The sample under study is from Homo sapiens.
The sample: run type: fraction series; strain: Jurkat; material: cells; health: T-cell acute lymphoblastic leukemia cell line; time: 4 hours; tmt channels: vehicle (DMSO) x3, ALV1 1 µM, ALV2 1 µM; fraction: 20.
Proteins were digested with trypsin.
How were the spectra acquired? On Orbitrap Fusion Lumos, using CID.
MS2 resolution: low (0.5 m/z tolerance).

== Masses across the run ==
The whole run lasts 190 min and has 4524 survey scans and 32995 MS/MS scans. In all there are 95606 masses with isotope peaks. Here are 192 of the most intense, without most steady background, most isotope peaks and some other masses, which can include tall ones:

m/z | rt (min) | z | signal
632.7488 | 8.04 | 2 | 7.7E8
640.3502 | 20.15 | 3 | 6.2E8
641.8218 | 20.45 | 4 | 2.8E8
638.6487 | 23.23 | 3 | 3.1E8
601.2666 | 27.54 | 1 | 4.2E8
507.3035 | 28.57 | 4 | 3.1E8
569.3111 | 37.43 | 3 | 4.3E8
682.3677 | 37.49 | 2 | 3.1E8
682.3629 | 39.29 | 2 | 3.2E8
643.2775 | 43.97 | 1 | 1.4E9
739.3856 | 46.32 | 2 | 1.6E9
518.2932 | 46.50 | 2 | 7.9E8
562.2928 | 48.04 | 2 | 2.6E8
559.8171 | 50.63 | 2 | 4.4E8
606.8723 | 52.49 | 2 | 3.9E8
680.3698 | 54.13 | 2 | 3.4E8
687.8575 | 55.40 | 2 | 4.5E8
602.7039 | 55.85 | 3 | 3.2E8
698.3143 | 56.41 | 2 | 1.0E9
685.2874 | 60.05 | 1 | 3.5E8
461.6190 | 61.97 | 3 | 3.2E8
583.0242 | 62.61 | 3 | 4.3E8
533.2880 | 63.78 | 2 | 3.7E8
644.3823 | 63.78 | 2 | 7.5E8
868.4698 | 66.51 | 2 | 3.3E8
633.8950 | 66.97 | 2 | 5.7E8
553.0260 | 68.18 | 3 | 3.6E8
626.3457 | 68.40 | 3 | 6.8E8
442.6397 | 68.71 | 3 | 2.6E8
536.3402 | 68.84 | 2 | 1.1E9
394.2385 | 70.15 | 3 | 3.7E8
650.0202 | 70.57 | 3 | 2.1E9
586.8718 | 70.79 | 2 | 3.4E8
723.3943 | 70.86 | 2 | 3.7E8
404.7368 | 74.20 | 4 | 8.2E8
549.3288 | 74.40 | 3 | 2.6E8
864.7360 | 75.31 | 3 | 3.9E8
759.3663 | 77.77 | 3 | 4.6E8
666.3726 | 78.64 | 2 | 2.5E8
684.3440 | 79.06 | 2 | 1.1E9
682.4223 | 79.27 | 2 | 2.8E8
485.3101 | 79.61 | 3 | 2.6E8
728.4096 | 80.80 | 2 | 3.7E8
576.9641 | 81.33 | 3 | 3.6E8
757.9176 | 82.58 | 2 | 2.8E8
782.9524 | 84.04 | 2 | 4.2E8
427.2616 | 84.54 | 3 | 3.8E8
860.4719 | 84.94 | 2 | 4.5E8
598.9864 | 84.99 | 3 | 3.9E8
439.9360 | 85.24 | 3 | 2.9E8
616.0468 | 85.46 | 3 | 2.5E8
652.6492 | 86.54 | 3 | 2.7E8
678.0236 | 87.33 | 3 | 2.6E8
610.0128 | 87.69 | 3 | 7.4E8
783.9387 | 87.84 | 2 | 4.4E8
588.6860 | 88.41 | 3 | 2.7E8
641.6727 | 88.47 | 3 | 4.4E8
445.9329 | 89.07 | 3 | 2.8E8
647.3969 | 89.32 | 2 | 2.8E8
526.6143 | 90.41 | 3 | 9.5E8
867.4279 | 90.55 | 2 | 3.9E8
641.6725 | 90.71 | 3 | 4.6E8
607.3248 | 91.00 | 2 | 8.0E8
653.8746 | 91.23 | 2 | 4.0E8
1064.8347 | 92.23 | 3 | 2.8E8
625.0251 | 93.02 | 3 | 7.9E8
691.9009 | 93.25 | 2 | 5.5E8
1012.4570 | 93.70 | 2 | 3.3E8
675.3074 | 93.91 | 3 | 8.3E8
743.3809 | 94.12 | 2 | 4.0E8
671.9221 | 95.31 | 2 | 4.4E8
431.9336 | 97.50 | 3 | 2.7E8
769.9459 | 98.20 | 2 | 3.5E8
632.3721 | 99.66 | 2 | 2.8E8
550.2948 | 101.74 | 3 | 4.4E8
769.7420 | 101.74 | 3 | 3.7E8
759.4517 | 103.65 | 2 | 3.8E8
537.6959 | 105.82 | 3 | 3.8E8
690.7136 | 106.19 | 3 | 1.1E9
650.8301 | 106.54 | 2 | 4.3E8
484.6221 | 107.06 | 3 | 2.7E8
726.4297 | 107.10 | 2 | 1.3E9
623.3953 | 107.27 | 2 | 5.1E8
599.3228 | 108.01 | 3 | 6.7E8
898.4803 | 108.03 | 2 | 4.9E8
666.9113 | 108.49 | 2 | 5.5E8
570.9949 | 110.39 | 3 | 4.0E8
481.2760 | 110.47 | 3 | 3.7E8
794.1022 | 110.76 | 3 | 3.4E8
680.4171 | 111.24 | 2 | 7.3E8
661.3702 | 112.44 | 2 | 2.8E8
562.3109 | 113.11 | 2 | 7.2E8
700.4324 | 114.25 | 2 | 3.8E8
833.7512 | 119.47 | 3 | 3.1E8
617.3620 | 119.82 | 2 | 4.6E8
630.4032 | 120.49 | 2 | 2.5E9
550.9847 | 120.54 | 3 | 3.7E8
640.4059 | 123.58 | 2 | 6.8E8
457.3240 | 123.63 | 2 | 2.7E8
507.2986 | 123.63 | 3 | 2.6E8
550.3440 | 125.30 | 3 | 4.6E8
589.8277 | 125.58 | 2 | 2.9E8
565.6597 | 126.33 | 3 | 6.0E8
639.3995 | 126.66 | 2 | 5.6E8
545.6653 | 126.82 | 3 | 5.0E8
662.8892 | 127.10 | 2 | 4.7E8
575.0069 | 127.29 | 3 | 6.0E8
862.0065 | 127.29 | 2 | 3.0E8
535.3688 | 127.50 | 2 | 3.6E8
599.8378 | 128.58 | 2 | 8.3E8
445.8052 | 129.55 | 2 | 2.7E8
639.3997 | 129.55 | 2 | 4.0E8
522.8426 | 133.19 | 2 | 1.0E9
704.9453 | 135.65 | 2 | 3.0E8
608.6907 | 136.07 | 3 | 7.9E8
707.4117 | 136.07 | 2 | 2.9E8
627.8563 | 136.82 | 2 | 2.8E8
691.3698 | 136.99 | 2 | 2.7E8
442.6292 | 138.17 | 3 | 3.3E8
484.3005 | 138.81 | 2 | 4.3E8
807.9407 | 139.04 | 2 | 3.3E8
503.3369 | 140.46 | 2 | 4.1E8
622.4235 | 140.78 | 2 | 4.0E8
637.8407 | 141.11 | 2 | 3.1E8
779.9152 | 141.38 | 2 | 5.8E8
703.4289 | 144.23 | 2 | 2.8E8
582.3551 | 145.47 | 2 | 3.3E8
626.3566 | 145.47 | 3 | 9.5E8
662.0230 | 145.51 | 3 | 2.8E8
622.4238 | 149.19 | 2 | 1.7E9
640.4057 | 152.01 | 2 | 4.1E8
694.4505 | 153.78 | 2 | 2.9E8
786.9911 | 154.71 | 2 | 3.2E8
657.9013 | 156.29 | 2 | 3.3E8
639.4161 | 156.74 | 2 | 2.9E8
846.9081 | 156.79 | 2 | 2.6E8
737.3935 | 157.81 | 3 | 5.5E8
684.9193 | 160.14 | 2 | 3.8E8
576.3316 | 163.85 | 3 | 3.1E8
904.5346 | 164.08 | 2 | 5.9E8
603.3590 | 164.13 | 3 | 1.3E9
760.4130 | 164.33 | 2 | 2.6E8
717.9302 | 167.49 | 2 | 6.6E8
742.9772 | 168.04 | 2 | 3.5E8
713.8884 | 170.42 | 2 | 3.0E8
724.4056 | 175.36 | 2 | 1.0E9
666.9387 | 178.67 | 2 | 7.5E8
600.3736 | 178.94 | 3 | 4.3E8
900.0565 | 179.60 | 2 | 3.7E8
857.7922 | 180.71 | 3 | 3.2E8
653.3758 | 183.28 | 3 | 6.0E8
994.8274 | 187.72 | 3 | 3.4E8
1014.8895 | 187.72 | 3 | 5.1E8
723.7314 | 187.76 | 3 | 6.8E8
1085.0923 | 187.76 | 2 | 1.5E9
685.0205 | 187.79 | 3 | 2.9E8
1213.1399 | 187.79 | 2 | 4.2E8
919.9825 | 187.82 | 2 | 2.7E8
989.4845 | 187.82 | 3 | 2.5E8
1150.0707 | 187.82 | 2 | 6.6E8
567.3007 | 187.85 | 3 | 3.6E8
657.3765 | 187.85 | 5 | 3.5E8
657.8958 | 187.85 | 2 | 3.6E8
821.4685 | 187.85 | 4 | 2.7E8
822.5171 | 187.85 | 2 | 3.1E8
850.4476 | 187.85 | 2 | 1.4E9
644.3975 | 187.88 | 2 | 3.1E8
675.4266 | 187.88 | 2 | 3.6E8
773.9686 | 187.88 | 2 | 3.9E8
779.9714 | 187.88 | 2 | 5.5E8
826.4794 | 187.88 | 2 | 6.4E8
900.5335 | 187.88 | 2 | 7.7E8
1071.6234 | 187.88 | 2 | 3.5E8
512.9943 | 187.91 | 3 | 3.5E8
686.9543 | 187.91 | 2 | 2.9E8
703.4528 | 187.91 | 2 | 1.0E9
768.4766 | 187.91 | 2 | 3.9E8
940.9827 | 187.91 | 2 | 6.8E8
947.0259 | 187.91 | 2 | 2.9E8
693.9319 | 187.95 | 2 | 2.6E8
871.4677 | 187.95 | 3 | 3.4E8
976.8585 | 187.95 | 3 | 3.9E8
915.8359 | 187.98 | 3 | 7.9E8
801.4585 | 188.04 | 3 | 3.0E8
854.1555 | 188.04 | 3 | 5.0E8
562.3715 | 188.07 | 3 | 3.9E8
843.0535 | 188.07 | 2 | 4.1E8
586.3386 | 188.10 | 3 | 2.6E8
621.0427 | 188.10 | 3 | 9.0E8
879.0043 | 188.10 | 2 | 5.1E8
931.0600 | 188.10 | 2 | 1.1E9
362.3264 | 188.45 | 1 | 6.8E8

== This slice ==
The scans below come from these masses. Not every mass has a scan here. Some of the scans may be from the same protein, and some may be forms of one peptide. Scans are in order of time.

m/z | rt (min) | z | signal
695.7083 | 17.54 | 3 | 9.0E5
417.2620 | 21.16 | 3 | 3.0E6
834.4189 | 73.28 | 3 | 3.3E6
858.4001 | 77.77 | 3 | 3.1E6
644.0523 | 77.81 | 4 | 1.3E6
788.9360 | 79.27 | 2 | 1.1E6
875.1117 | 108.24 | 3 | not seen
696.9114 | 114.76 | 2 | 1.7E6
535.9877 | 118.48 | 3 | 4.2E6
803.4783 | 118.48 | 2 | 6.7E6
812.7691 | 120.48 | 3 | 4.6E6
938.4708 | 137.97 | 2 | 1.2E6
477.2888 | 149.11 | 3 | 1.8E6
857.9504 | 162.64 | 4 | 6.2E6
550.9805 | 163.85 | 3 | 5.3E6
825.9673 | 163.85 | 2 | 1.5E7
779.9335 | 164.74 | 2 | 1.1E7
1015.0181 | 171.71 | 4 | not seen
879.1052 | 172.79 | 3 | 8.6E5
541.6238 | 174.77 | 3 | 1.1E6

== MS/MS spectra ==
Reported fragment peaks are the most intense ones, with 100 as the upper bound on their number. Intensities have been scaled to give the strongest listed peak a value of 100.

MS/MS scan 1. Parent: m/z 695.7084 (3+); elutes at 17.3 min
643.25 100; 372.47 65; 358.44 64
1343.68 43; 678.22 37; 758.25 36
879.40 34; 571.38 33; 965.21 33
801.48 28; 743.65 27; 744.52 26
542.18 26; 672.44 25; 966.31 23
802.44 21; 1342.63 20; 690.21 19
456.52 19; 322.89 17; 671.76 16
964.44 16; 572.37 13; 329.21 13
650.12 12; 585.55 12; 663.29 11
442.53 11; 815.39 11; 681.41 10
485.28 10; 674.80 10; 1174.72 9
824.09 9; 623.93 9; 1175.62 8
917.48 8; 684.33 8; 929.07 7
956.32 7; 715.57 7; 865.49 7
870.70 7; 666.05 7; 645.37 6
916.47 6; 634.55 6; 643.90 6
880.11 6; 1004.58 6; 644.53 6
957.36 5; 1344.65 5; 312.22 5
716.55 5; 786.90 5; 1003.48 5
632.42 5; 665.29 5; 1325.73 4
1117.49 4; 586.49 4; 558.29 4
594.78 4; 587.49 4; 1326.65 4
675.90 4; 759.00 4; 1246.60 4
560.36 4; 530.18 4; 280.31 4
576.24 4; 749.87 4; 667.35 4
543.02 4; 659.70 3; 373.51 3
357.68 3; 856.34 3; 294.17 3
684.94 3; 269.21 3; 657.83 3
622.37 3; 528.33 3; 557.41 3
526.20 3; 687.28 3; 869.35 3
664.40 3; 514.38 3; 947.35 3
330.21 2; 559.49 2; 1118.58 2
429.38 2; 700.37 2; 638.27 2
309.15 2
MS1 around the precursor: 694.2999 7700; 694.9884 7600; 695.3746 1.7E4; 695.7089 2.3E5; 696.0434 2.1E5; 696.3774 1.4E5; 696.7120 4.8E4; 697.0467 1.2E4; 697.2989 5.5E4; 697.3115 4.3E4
Peptide call: [TMT6plex]-K[TMT6plex]GVPAGNSDTEGGQPGR (99%)
Matched peaks: 329.21 [y(3)], 514.38 [y(5)], 571.38 [y(6)], 700.37 [y(7)], 801.48 [y(8)], 916.47 [y(9)], 1003.48 [y(10)], 1117.49 [y(11)], 1174.72 [y(12)], 1342.63 [y(14)], 671.76 [y(14)^2], 749.87 [y(16)^2], 644.53 [b(2)], 322.89 [b(2)^2], 743.65 [b(3)], 372.47 [b(3)^2], 456.52 [b(5)^2], 542.18 [b(7)^2], 585.55 [b(8)^2], 643.25 [b(9)^2], 758.25 [b(11)^2], 815.39 [b(13)^2], 879.40 [b(14)^2], 312.22 [y(3)-NH3], 715.57 [a(3)], 572.37 [y(6) isotope], 1118.58 [y(11) isotope], 1175.62 [y(12) isotope]

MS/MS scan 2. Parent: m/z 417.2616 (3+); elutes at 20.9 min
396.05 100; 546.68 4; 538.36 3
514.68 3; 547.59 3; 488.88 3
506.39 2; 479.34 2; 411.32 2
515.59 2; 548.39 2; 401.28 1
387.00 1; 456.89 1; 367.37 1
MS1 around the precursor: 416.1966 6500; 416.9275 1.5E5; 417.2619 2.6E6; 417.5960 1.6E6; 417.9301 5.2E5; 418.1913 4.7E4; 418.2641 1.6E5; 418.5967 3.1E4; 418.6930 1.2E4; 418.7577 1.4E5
Peptide call: unidentified

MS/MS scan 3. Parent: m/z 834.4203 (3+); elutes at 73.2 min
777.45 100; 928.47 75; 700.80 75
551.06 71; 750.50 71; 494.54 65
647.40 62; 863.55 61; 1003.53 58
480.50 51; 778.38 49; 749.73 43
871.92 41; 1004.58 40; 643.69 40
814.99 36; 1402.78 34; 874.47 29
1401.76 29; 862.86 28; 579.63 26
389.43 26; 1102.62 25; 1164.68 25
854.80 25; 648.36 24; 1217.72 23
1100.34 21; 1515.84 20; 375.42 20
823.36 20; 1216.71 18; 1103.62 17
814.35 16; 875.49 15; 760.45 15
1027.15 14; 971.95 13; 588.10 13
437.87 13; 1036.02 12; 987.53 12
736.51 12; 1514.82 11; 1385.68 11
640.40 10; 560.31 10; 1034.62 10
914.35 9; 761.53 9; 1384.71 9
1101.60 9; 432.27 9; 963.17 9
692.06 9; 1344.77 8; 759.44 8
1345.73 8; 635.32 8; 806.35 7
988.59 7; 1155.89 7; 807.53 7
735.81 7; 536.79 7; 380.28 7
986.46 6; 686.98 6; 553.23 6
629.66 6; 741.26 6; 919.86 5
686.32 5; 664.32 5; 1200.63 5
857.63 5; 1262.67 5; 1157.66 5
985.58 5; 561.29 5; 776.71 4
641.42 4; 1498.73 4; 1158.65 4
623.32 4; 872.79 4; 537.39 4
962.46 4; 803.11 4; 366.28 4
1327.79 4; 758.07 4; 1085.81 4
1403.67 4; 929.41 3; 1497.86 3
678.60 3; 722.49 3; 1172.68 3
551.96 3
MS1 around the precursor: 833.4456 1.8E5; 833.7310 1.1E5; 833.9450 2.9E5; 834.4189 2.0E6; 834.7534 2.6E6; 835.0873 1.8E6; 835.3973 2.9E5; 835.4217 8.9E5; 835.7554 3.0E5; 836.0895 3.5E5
Peptide call: [TMT6plex]-YC[Carbamidomethyl]SHPLLGQNVENISQQER (99%)
Matched peaks: 432.27 [y(3)], 560.31 [y(4)], 647.40 [y(5)], 760.45 [y(6)], 1003.53 [y(8)], 1102.62 [y(9)], 1216.71 [y(10)], 1344.77 [y(11)], 1401.76 [y(12)], 1514.82 [y(13)], 758.07 [y(13)^2], 553.23 [b(2)], 640.40 [b(3)], 777.45 [b(4)], 389.43 [b(4)^2], 987.53 [b(6)], 494.54 [b(6)^2], 551.06 [b(7)^2], 1157.66 [b(8)], 579.63 [b(8)^2], 643.69 [b(9)^2], 700.80 [b(10)^2], 1498.73 [b(11)], 749.73 [b(11)^2], 871.92 [b(13)^2], 971.95 [b(15)^2], 985.58 [y(8)-H2O], 986.46 [y(8)-NH3], 1384.71 [y(12)-NH3], 759.44 [b(4)-H2O], 437.87 [b(5)^2 or y(7)^2], 814.35 [y(14)^2 or b(12)^2], 874.47 [y(7) or b(5)], 561.29 [y(4) isotope], 641.42 [b(3) isotope], 648.36 [y(5) isotope], 761.53 [y(6) isotope], 778.38 [b(4) isotope], 988.59 [b(6) isotope], 1004.58 [y(8) isotope], 1103.62 [y(9) isotope], 1158.65 [b(8) isotope], 1345.73 [y(11) isotope]

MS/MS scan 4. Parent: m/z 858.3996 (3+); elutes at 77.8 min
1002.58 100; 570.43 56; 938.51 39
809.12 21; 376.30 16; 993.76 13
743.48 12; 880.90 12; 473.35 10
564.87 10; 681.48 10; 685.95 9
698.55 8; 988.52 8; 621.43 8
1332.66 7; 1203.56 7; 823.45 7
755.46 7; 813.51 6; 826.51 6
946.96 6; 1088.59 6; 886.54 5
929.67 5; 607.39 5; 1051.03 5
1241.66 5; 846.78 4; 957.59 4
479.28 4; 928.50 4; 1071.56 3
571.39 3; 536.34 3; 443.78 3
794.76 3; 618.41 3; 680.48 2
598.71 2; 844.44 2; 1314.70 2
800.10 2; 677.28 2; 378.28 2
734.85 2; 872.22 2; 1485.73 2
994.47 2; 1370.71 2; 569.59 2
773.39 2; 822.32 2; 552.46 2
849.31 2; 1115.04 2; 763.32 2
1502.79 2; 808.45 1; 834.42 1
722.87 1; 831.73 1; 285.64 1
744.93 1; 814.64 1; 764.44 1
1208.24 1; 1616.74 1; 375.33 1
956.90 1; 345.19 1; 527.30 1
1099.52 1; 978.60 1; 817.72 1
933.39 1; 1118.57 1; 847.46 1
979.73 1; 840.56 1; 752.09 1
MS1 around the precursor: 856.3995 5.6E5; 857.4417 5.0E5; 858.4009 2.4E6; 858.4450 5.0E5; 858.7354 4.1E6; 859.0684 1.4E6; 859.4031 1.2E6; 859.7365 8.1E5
Peptide call: [TMT6plex]-DLC[Carbamidomethyl]HMANGIEDC[Carbamidomethyl]DDQPPK[TMT6plex] (99%)
Matched peaks: 376.30 [y(1)], 473.35 [y(2)], 570.43 [y(3)], 698.55 [y(4)], 813.51 [y(5)], 928.50 [y(6)], 1088.59 [y(7)], 1203.56 [y(8)], 1332.66 [y(9)], 1502.79 [y(11)], 809.12 [y(12)^2], 844.44 [y(13)^2], 618.41 [b(3)], 755.46 [b(4)], 886.54 [b(5)], 443.78 [b(5)^2], 957.59 [b(6)], 479.28 [b(6)^2], 536.34 [b(7)^2], 564.87 [b(8)^2], 1241.66 [b(9)], 621.43 [b(9)^2], 1370.71 [b(10)], 685.95 [b(10)^2], 1485.73 [b(11)], 743.48 [b(11)^2], 823.45 [b(12)^2], 880.90 [b(13)^2], 938.51 [b(14)^2], 1002.58 [b(15)^2], 1051.03 [b(16)^2], 680.48 [y(4)-H2O], 681.48 [y(4)-NH3], 1314.70 [y(9)-H2O], 800.10 [y(12)-H2O^2], 993.76 [b(15)-H2O^2 or b(15)-NH3^2], 571.39 [y(3) isotope], 814.64 [y(5) isotope]

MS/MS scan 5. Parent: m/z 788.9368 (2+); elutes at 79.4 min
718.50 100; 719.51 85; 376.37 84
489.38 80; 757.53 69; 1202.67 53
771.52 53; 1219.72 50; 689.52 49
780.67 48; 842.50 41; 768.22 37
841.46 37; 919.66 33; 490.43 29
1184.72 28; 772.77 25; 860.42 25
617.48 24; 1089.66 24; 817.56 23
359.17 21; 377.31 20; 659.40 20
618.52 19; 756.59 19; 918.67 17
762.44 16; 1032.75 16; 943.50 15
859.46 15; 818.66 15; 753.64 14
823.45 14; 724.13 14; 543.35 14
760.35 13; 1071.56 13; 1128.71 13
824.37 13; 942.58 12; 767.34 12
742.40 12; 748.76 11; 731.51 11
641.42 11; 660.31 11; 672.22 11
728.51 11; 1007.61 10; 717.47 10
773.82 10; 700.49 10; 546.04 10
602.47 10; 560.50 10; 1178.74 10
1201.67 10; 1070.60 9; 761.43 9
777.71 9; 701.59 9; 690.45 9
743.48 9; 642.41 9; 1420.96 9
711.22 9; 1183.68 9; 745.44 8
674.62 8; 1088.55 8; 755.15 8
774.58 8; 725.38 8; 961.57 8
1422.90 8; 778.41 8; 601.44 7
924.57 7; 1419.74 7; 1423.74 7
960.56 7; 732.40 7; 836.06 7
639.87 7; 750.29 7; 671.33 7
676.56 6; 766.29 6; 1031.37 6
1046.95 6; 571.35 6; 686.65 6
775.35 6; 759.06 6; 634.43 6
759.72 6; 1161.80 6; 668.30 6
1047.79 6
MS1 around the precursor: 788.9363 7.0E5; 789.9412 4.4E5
Peptide call: EAESELTVTQLK[TMT6plex] (99%)
Matched peaks: 376.37 [y(1)], 489.38 [y(2)], 617.48 [y(3)], 718.50 [y(4)], 817.56 [y(5)], 918.67 [y(6)], 659.40 [b(6)], 760.35 [b(7)], 859.46 [b(8)], 960.56 [b(9)], 1088.55 [b(10)], 1201.67 [b(11)], 700.49 [y(4)-H2O], 641.42 [b(6)-H2O], 742.40 [b(7)-H2O], 841.46 [b(8)-H2O], 942.58 [b(9)-H2O], 1070.60 [b(10)-H2O], 1071.56 [b(10)-NH3], 1183.68 [b(11)-H2O], 377.31 [y(1) isotope], 490.43 [y(2) isotope], 660.31 [b(6) isotope], 818.66 [y(5) isotope]

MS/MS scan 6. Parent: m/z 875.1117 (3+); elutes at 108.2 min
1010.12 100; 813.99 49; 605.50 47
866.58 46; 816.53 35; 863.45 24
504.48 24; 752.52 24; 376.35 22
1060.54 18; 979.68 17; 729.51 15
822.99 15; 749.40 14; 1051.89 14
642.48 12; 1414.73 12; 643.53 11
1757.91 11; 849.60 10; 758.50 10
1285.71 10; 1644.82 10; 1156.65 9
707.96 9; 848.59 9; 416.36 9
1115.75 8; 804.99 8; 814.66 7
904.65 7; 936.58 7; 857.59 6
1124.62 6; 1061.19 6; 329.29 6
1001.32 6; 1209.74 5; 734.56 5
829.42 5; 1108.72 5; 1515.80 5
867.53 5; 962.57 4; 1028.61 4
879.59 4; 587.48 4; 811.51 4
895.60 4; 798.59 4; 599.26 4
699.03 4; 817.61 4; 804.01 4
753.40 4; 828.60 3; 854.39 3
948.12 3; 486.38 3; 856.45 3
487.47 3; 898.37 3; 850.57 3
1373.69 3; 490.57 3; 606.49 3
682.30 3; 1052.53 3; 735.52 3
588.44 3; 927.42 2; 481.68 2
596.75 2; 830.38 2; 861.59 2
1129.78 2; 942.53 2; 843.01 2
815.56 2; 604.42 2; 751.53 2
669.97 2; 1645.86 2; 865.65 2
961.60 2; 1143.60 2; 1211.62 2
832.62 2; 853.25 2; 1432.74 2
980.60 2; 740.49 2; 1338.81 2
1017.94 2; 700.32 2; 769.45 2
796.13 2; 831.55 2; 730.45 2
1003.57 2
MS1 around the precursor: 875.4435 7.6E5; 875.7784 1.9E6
Peptide call: [TMT6plex]-VSPESSPDQEETEINFTQK[TMT6plex] (99%)
Matched peaks: 376.35 [y(1)], 504.48 [y(2)], 605.50 [y(3)], 752.52 [y(4)], 866.58 [y(5)], 979.68 [y(6)], 490.57 [y(6)^2], 1108.72 [y(7)], 1209.74 [y(8)], 1338.81 [y(9)], 904.65 [y(13)^2], 948.12 [y(14)^2], 329.29 [b(1)], 416.36 [b(2)], 642.48 [b(4)], 729.51 [b(5)], 816.53 [b(6)], 1028.61 [b(8)], 1156.65 [b(9)], 1285.71 [b(10)], 1414.73 [b(11)], 707.96 [b(11)^2], 1515.80 [b(12)], 758.50 [b(12)^2], 1644.82 [b(13)], 822.99 [b(13)^2], 1757.91 [b(14)], 879.59 [b(14)^2], 936.58 [b(15)^2], 1010.12 [b(16)^2], 1060.54 [b(17)^2], 1124.62 [b(18)^2], 486.38 [y(2)-H2O], 587.48 [y(3)-H2O], 848.59 [y(5)-H2O], 849.60 [y(5)-NH3], 699.03 [b(11)-H2O^2], 749.40 [b(12)-H2O^2], 813.99 [b(13)-H2O^2], 1115.75 [b(18)-H2O^2], 606.49 [y(3) isotope], 730.45 [b(5) isotope], 753.40 [y(4) isotope], 817.61 [b(6) isotope], 850.57 [y(5)-NH3 isotope], 867.53 [y(5) isotope], 980.60 [y(6) isotope], 1645.86 [b(13) isotope]

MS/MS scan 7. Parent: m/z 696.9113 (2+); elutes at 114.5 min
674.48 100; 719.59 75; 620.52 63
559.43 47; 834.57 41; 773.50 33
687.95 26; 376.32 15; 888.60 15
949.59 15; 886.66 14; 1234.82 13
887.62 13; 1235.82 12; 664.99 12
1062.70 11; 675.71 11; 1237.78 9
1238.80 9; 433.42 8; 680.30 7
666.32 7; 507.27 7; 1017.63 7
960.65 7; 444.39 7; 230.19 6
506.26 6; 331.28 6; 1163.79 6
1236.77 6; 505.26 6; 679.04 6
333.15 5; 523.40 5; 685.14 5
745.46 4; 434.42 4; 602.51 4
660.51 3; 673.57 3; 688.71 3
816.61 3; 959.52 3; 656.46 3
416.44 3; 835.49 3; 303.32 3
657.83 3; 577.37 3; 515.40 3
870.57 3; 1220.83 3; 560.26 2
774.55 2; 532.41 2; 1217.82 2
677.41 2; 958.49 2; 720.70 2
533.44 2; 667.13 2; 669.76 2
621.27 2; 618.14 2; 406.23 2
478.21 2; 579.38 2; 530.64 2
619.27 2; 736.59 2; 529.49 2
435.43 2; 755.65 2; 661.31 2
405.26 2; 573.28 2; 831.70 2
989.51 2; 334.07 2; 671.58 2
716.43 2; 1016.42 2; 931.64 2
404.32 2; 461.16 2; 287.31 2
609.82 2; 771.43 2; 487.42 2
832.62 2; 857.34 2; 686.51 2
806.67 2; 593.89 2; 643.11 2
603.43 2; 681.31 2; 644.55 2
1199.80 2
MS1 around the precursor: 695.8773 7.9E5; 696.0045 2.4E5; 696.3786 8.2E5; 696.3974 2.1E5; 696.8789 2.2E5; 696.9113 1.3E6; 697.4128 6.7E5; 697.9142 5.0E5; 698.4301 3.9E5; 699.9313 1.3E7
Peptide call: [TMT6plex]-TIDDVPFK[TMT6plex] (99%)
Matched peaks: 376.32 [y(1)], 523.40 [y(2)], 620.52 [y(3)], 719.59 [y(4)], 834.57 [y(5)], 949.59 [y(6)], 1062.70 [y(7)], 331.28 [b(1)], 444.39 [b(2)], 559.43 [b(3)], 674.48 [b(4)], 773.50 [b(5)], 870.57 [b(6)], 1017.63 [b(7)], 602.51 [y(3)-H2O], 816.61 [y(5)-H2O], 656.46 [b(4)-H2O], 303.32 [a(1)], 416.44 [a(2)], 687.95 [precursor-H2O^2], 560.26 [b(3) isotope], 720.70 [y(4) isotope], 774.55 [b(5) isotope], 835.49 [y(5) isotope]

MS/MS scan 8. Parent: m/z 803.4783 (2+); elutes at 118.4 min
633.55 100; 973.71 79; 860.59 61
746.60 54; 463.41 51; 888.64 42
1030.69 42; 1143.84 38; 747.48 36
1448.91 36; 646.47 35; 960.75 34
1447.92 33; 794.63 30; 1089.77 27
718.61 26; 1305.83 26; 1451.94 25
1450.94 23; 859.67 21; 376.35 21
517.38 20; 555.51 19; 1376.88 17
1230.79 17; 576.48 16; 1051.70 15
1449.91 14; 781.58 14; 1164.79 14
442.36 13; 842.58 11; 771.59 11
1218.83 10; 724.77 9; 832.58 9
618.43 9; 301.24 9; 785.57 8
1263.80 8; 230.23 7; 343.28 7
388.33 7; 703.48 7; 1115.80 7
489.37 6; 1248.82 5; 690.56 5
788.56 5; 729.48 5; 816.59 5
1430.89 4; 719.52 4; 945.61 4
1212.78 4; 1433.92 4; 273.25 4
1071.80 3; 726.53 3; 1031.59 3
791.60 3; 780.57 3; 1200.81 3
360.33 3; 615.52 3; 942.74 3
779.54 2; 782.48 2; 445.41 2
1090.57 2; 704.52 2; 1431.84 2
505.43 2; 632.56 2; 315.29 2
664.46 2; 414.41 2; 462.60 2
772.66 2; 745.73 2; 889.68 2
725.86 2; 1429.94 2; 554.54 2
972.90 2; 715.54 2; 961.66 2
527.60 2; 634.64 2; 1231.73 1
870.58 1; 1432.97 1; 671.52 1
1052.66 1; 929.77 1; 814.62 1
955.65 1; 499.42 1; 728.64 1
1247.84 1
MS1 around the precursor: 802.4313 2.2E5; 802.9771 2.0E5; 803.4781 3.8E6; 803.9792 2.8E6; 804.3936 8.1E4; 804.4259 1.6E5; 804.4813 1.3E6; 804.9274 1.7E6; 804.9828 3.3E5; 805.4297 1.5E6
Peptide call: [TMT6plex]-ASEETLLGISK[TMT6plex] (99%)
Matched peaks: 376.35 [y(1)], 463.41 [y(2)], 576.48 [y(3)], 633.55 [y(4)], 746.60 [y(5)], 859.67 [y(6)], 960.75 [y(7)], 1089.77 [y(8)], 1218.83 [y(9)], 1305.83 [y(10)], 301.24 [b(1)], 388.33 [b(2)], 517.38 [b(3)], 646.47 [b(4)], 860.59 [b(6)], 973.71 [b(7)], 1030.69 [b(8)], 1143.84 [b(9)], 1230.79 [b(10)], 445.41 [y(2)-H2O], 615.52 [y(4)-H2O], 942.74 [y(7)-H2O], 1071.80 [y(8)-H2O], 1200.81 [y(9)-H2O], 499.42 [b(3)-H2O], 842.58 [b(6)-H2O], 955.65 [b(7)-H2O], 1212.78 [b(10)-H2O], 273.25 [a(1)], 360.33 [a(2)], 489.37 [a(3)], 618.43 [a(4)], 832.58 [a(6)], 945.61 [a(7)], 1115.80 [a(9)], 794.63 [precursor-H2O^2], 634.64 [y(4) isotope], 961.66 [y(7) isotope], 1031.59 [b(8) isotope], 1231.73 [b(10) isotope]

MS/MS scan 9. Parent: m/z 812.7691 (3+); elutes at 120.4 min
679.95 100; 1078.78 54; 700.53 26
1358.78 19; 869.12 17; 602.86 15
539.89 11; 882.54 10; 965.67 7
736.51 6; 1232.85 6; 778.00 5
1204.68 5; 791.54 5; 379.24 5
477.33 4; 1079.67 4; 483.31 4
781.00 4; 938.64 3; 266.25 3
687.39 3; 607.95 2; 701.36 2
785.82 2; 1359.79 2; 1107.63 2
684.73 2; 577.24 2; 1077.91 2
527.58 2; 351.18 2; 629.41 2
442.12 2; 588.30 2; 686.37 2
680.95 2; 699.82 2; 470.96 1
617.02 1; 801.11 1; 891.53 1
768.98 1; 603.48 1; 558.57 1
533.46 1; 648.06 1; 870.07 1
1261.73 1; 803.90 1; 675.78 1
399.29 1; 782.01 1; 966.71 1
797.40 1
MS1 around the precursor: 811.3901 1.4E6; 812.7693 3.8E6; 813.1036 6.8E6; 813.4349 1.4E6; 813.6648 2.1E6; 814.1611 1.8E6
Peptide call: [TMT6plex]-TVQAAPPALPGPPGAPVNM[Oxidation]YSR (99%)
Matched peaks: 882.54 [y(7)], 477.33 [y(8)^2], 1107.63 [y(10)], 1204.68 [y(11)], 602.86 [y(11)^2], 1261.73 [y(12)], 1358.78 [y(13)], 679.95 [y(13)^2], 736.51 [y(14)^2], 869.12 [y(17)^2], 700.53 [b(5)], 965.67 [b(8)], 1078.78 [b(9)], 539.89 [b(9)^2], 1232.85 [b(11)], 778.00 [b(15)^2], 607.95 [b(11)-H2O^2], 701.36 [b(5) isotope], 966.71 [b(8) isotope], 1079.67 [b(9) isotope], 1359.79 [y(13) isotope]

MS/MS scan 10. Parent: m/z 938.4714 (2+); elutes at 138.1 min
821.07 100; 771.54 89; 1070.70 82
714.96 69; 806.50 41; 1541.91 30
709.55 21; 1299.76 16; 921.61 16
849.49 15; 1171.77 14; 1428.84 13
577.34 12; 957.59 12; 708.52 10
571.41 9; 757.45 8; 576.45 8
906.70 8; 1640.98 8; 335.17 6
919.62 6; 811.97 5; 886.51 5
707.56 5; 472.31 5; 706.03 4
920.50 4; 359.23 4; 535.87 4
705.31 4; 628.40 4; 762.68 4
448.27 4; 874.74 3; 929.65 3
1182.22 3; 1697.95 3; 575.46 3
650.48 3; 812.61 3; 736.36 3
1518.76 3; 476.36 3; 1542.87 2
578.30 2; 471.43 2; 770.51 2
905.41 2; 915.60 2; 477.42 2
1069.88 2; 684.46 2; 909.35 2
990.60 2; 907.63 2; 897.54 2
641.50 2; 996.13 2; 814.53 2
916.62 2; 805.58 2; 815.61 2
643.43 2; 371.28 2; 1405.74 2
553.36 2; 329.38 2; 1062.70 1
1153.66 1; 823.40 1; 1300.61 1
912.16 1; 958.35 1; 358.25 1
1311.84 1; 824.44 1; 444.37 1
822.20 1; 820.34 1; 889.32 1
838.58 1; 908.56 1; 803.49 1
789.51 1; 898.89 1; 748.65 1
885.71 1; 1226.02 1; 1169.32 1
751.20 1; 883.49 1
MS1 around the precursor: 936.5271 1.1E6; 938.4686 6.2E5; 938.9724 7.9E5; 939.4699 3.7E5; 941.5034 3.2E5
Peptide call: [TMT6plex]-QLGDNEAITQEIVGC[Carbamidomethyl] (99%)
Matched peaks: 335.17 [y(3)], 448.27 [y(4)], 577.34 [y(5)], 705.31 [y(6)], 806.50 [y(7)], 919.62 [y(8)], 990.60 [y(9)], 1518.76 [y(14)], 471.43 [b(2)], 757.45 [b(5)], 886.51 [b(6)], 957.59 [b(7)], 1070.70 [b(8)], 1171.77 [b(9)], 1299.76 [b(10)], 1428.84 [b(11)], 1541.91 [b(12)], 1640.98 [b(13)], 1697.95 [b(14)], 578.30 [y(5) isotope], 920.50 [y(8) isotope], 1300.61 [b(10) isotope], 1542.87 [b(12) isotope]

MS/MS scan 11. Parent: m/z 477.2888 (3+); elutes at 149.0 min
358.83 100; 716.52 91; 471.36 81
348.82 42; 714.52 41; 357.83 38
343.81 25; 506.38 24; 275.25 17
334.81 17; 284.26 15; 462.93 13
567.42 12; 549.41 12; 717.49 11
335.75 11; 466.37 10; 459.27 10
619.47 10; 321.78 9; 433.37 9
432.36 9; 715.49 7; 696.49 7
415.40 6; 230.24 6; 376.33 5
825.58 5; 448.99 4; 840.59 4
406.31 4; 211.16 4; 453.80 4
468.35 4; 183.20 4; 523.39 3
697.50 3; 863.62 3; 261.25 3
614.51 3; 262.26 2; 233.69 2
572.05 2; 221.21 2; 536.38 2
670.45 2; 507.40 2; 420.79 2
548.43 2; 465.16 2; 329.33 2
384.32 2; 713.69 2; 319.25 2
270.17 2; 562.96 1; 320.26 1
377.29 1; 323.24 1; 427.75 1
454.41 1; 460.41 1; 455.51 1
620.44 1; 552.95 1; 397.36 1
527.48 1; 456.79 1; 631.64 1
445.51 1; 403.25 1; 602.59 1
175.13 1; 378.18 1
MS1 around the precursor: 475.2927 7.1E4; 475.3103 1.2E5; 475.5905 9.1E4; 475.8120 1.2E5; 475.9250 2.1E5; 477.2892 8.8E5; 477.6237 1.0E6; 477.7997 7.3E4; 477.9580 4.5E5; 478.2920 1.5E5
Peptide call: [TMT6plex]-VHTFPLFAIR (99%)
Matched peaks: 506.38 [y(4)], 619.47 [y(5)], 716.52 [y(6)], 358.83 [y(6)^2], 863.62 [y(7)], 432.36 [y(7)^2], 466.37 [b(2)], 233.69 [b(2)^2], 567.42 [b(3)], 284.26 [b(3)^2], 714.52 [b(4)], 357.83 [b(4)^2], 406.31 [b(5)^2], 462.93 [b(6)^2], 536.38 [b(7)^2], 572.05 [b(8)^2], 549.41 [b(3)-H2O], 696.49 [b(4)-H2O], 453.80 [b(6)-H2O^2], 471.36 [precursor-H2O^3], 507.40 [y(4) isotope], 620.44 [y(5) isotope], 697.50 [b(4)-H2O isotope], 715.49 [b(4) isotope], 717.49 [y(6) isotope]

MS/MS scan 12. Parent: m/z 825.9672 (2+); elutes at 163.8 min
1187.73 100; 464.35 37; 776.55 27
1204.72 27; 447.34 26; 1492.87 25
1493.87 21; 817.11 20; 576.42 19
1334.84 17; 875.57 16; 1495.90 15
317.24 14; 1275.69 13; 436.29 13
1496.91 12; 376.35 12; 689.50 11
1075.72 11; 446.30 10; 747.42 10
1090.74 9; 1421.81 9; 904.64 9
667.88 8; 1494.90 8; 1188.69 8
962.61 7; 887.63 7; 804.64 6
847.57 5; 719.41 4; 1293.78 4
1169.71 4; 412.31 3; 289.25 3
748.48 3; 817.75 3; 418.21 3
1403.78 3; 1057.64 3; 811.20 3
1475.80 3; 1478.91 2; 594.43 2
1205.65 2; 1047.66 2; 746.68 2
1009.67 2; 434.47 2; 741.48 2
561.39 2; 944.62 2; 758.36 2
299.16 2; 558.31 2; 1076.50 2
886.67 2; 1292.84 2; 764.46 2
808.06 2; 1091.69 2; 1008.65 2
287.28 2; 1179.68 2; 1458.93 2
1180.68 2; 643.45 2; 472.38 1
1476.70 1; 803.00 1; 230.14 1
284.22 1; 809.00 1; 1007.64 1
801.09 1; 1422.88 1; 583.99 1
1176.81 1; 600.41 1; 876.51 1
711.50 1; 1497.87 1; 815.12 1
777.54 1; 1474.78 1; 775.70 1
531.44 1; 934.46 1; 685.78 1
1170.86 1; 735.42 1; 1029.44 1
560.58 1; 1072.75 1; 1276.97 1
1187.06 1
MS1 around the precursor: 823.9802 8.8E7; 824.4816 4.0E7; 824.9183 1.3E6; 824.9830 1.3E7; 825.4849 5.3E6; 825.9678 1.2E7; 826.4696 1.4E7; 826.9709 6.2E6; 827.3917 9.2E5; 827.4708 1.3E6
Peptide call: [TMT6plex]-SFPWQSLEAK[TMT6plex] (99%)
Matched peaks: 376.35 [y(1)], 447.34 [y(2)], 576.42 [y(3)], 689.50 [y(4)], 776.55 [y(5)], 904.64 [y(6)], 1090.74 [y(7)], 1187.73 [y(8)], 594.43 [y(8)^2], 1334.84 [y(9)], 667.88 [y(9)^2], 317.24 [b(1)], 464.35 [b(2)], 561.39 [b(3)], 747.42 [b(4)], 875.57 [b(5)], 962.61 [b(6)], 1075.72 [b(7)], 1204.72 [b(8)], 1275.69 [b(9)], 887.63 [y(6)-NH3], 1169.71 [y(8)-H2O], 446.30 [b(2)-H2O], 944.62 [b(6)-H2O], 1057.64 [b(7)-H2O], 289.25 [a(1)], 436.29 [a(2)], 719.41 [a(4)], 847.57 [a(5)], 1047.66 [a(7)], 817.11 [precursor-H2O^2], 748.48 [b(4) isotope], 777.54 [y(5) isotope], 876.51 [b(5) isotope], 1091.69 [y(7) isotope], 1170.86 [y(8)-H2O isotope], 1188.69 [y(8) isotope], 1205.65 [b(8) isotope]

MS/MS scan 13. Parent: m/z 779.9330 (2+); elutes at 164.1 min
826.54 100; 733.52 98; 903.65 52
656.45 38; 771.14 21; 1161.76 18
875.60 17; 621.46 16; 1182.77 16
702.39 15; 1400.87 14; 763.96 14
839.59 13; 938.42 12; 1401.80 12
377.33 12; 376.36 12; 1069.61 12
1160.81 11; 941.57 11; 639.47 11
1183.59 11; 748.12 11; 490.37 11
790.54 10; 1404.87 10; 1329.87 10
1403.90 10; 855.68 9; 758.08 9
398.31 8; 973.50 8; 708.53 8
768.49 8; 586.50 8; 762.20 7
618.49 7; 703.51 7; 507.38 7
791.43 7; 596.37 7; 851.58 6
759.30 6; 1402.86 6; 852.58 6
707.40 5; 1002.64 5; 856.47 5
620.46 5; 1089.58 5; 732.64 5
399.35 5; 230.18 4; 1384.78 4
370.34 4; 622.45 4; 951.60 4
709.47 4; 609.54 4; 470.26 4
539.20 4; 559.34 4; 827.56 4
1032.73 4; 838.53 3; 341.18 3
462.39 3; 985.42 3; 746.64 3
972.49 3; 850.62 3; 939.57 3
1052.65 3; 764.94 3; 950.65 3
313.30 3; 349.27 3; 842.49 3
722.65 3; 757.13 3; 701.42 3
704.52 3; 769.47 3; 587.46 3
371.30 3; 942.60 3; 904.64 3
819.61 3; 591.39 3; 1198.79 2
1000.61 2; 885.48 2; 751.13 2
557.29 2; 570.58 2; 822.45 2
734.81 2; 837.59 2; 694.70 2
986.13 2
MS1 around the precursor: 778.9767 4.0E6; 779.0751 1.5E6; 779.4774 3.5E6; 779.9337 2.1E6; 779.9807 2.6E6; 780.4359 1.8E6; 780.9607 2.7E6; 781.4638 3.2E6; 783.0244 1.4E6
Peptide call: [TMT6plex]-FLQDGLPPTWR (99%)
Matched peaks: 559.34 [y(4)], 656.45 [y(5)], 826.54 [y(7)], 941.57 [y(8)], 1069.61 [y(9)], 1182.77 [y(10)], 377.33 [b(1)], 490.37 [b(2)], 618.49 [b(3)], 733.52 [b(4)], 790.54 [b(5)], 903.65 [b(6)], 1000.61 [b(7)], 1198.79 [b(9)], 1384.78 [b(10)], 639.47 [y(5)-NH3], 376.36 [y(6)-H2O^2], 1052.65 [y(9)-NH3], 349.27 [a(1)], 875.60 [a(6)], 771.14 [precursor-H2O^2], 791.43 [b(5) isotope], 827.56 [y(7) isotope], 904.64 [b(6) isotope], 942.60 [y(8) isotope], 1183.59 [y(10) isotope]

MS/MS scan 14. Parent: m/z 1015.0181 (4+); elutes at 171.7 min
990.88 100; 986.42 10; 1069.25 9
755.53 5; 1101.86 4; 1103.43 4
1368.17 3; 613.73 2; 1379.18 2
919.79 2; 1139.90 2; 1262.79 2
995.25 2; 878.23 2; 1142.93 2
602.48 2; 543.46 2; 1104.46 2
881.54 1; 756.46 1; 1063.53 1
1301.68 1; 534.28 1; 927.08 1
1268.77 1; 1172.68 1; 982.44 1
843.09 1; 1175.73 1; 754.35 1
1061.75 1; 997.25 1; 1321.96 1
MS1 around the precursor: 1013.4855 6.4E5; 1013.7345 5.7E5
Peptide call: [TMT6plex]-SLIPDIK[TMT6plex]PLAGQEAVVDLHADDSRIS[Phospho]EDETER (40%) / [TMT6plex]-SLIPDIK[TMT6plex]PLAGQEAVVDLHADDS[Phospho]RISEDETER (40%)
Matched peaks under the best match: 1101.86 [y(27)^3], 755.53 [b(5)], 613.73 [b(7)^2], 1103.43 [b(17)^2], 1379.18 [b(22)^2], 919.79 [b(22)^3], 878.23 [y(15)-H3PO4^2], 1069.25 [y(27)-H3PO4^3], 1142.93 [b(28)-H3PO4^3], 990.88 [precursor-H3PO4^4], 756.46 [b(5) isotope]

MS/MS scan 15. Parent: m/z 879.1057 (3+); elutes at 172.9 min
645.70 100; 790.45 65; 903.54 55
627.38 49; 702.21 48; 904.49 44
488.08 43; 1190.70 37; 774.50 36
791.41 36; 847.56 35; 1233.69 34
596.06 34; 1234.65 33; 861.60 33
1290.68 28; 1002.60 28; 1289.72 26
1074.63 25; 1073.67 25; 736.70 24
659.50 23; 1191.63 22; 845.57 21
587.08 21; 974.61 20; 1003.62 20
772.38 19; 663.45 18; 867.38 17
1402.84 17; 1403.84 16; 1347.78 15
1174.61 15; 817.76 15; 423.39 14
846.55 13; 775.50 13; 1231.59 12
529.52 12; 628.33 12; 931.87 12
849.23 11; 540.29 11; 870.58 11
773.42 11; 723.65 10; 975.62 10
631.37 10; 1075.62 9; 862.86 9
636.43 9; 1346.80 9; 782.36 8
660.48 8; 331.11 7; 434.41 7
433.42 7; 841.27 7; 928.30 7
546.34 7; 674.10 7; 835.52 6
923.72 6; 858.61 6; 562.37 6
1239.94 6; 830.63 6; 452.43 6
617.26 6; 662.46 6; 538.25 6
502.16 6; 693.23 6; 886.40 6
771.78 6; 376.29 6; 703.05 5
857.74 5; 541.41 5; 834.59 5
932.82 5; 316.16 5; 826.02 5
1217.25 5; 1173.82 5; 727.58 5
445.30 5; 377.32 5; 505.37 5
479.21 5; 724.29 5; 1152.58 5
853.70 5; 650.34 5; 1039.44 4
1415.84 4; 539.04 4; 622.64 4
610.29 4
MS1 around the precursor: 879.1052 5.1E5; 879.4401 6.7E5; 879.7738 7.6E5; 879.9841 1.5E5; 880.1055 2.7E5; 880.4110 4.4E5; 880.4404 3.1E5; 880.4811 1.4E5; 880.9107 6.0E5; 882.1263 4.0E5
Peptide call: [TMT6plex]-SQTLDAETDVLC[Carbamidomethyl]AVLYSNHNR (99%)
Matched peaks: 540.29 [y(4)], 627.38 [y(5)], 790.45 [y(6)], 903.54 [y(7)], 452.43 [y(7)^2], 1002.60 [y(8)], 1073.67 [y(9)], 1233.69 [y(10)], 1346.80 [y(11)], 674.10 [y(11)^2], 723.65 [y(12)^2], 931.87 [y(16)^2], 445.30 [b(2)], 546.34 [b(3)], 659.50 [b(4)], 774.50 [b(5)], 845.57 [b(6)], 974.61 [b(7)], 488.08 [b(7)^2], 1190.70 [b(9)], 596.06 [b(9)^2], 1289.72 [b(10)], 645.70 [b(10)^2], 1402.84 [b(11)], 702.21 [b(11)^2], 782.36 [b(12)^2], 817.76 [b(13)^2], 867.38 [b(14)^2], 923.72 [b(15)^2], 1231.59 [b(20)^2], 636.43 [b(10)-H2O^2], 541.41 [y(4) isotope], 628.33 [y(5) isotope], 660.48 [b(4) isotope], 775.50 [b(5) isotope], 791.41 [y(6) isotope], 846.55 [b(6) isotope], 975.62 [b(7) isotope], 1003.62 [y(8) isotope], 1191.63 [b(9) isotope], 1234.65 [y(10) isotope], 1403.84 [b(11) isotope]

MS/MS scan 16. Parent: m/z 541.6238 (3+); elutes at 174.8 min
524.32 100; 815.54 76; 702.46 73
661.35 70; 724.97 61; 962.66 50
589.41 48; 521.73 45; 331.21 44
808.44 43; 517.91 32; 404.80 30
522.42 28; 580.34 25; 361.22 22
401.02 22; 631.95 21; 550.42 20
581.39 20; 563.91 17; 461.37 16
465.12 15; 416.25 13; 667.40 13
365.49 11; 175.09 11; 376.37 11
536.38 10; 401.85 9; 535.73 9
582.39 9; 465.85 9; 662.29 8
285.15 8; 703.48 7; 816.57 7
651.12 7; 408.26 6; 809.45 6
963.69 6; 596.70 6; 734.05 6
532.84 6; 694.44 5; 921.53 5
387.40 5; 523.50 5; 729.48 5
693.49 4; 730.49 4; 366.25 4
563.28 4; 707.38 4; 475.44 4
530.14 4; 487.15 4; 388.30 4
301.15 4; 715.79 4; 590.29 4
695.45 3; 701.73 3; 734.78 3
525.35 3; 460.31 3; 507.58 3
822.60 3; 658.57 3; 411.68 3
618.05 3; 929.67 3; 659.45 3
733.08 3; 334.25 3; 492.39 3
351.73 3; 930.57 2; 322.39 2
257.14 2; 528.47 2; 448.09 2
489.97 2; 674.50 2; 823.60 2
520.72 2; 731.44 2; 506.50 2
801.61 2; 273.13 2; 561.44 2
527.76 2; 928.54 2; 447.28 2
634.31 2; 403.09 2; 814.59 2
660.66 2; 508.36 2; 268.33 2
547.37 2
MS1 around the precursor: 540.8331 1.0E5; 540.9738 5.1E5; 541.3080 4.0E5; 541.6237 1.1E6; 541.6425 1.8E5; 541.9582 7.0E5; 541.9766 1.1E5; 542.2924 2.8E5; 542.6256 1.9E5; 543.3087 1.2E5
Peptide call: [TMT6plex]-MVEILFHYADR (99%)
Matched peaks: 175.09 [y(1)], 524.32 [y(4)], 661.35 [y(5)], 331.21 [y(5)^2], 808.44 [y(6)], 404.80 [y(6)^2], 921.53 [y(7)], 461.37 [y(7)^2], 517.91 [y(8)^2], 460.31 [b(2)], 589.41 [b(3)], 702.46 [b(4)], 815.54 [b(5)], 962.66 [b(6)], 550.42 [b(7)^2], 667.40 [b(9)^2], 724.97 [b(10)^2], 273.13 [y(2)-NH3], 361.22 [y(3) or b(1)], 631.95 [y(10)^2 or b(8)^2], 535.73 [precursor-H2O^3], 525.35 [y(4) isotope], 590.29 [b(3) isotope], 662.29 [y(5) isotope], 703.48 [b(4) isotope], 809.45 [y(6) isotope], 816.57 [b(5) isotope], 963.69 [b(6) isotope]

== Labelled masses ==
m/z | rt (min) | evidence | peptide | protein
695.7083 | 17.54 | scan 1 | [TMT6plex]-K[TMT6plex]GVPAGNSDTEGGQPGR | ACIN1
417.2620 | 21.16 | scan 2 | unlabelled | -
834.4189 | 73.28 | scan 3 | [TMT6plex]-YC[Carbamidomethyl]SHPLLGQNVENISQQER | FNIP1
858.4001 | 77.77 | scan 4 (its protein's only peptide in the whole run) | [TMT6plex]-DLC[Carbamidomethyl]HMANGIEDC[Carbamidomethyl]DDQPPK[TMT6plex] | ING2 (rests on one peptide)
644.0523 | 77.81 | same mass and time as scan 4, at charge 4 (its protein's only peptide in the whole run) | [TMT6plex]-DLC[Carbamidomethyl]HMANGIEDC[Carbamidomethyl]DDQPPK[TMT6plex] | ING2 (rests on one peptide)
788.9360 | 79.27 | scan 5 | EAESELTVTQLK[TMT6plex] | SLC4A1AP
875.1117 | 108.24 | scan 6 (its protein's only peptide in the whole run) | [TMT6plex]-VSPESSPDQEETEINFTQK[TMT6plex] | RNF168 (rests on one peptide)
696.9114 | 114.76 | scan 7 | [TMT6plex]-TIDDVPFK[TMT6plex] | FNIP1
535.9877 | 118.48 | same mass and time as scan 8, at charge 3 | [TMT6plex]-ASEETLLGISK[TMT6plex] | NEPRO
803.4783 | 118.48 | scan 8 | [TMT6plex]-ASEETLLGISK[TMT6plex] | NEPRO
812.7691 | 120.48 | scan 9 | [TMT6plex]-TVQAAPPALPGPPGAPVNM[Oxidation]YSR | SEC16A
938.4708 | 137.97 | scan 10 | [TMT6plex]-QLGDNEAITQEIVGC[Carbamidomethyl] | VTA1
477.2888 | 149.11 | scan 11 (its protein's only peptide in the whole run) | [TMT6plex]-VHTFPLFAIR | SYVN1 (rests on one peptide)
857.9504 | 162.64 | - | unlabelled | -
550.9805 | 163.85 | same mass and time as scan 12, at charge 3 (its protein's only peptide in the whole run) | [TMT6plex]-SFPWQSLEAK[TMT6plex] | FAM86B1 (or a close relative) (rests on one peptide)
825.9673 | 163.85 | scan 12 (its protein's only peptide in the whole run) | [TMT6plex]-SFPWQSLEAK[TMT6plex] | FAM86B1 (or a close relative) (rests on one peptide)
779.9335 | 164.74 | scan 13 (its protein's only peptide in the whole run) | [TMT6plex]-FLQDGLPPTWR | MED27 (rests on one peptide)
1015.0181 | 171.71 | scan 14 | [TMT6plex]-SLIPDIK[TMT6plex]PLAGQEAVVDLHADDSRIS[Phospho]EDETER (only a guess) | ACIN1, if the peptide is right
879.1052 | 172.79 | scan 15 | [TMT6plex]-SQTLDAETDVLC[Carbamidomethyl]AVLYSNHNR | NEPRO
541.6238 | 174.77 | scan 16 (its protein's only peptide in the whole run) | [TMT6plex]-MVEILFHYADR | VPS8 (rests on one peptide)

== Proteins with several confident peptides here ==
- Scans 3 and 7: 2 peptides of Folliculin-interacting protein 1 (FNIP1, Q8TF40). These scans cover residues 612-630 and 848-855 of its 1166 residues.
- Scans 8 and 15: 2 peptides of Nucleolus and neural progenitor protein (NEPRO, Q6NW34). These scans cover residues 55-75 and 268-278 of its 567 residues.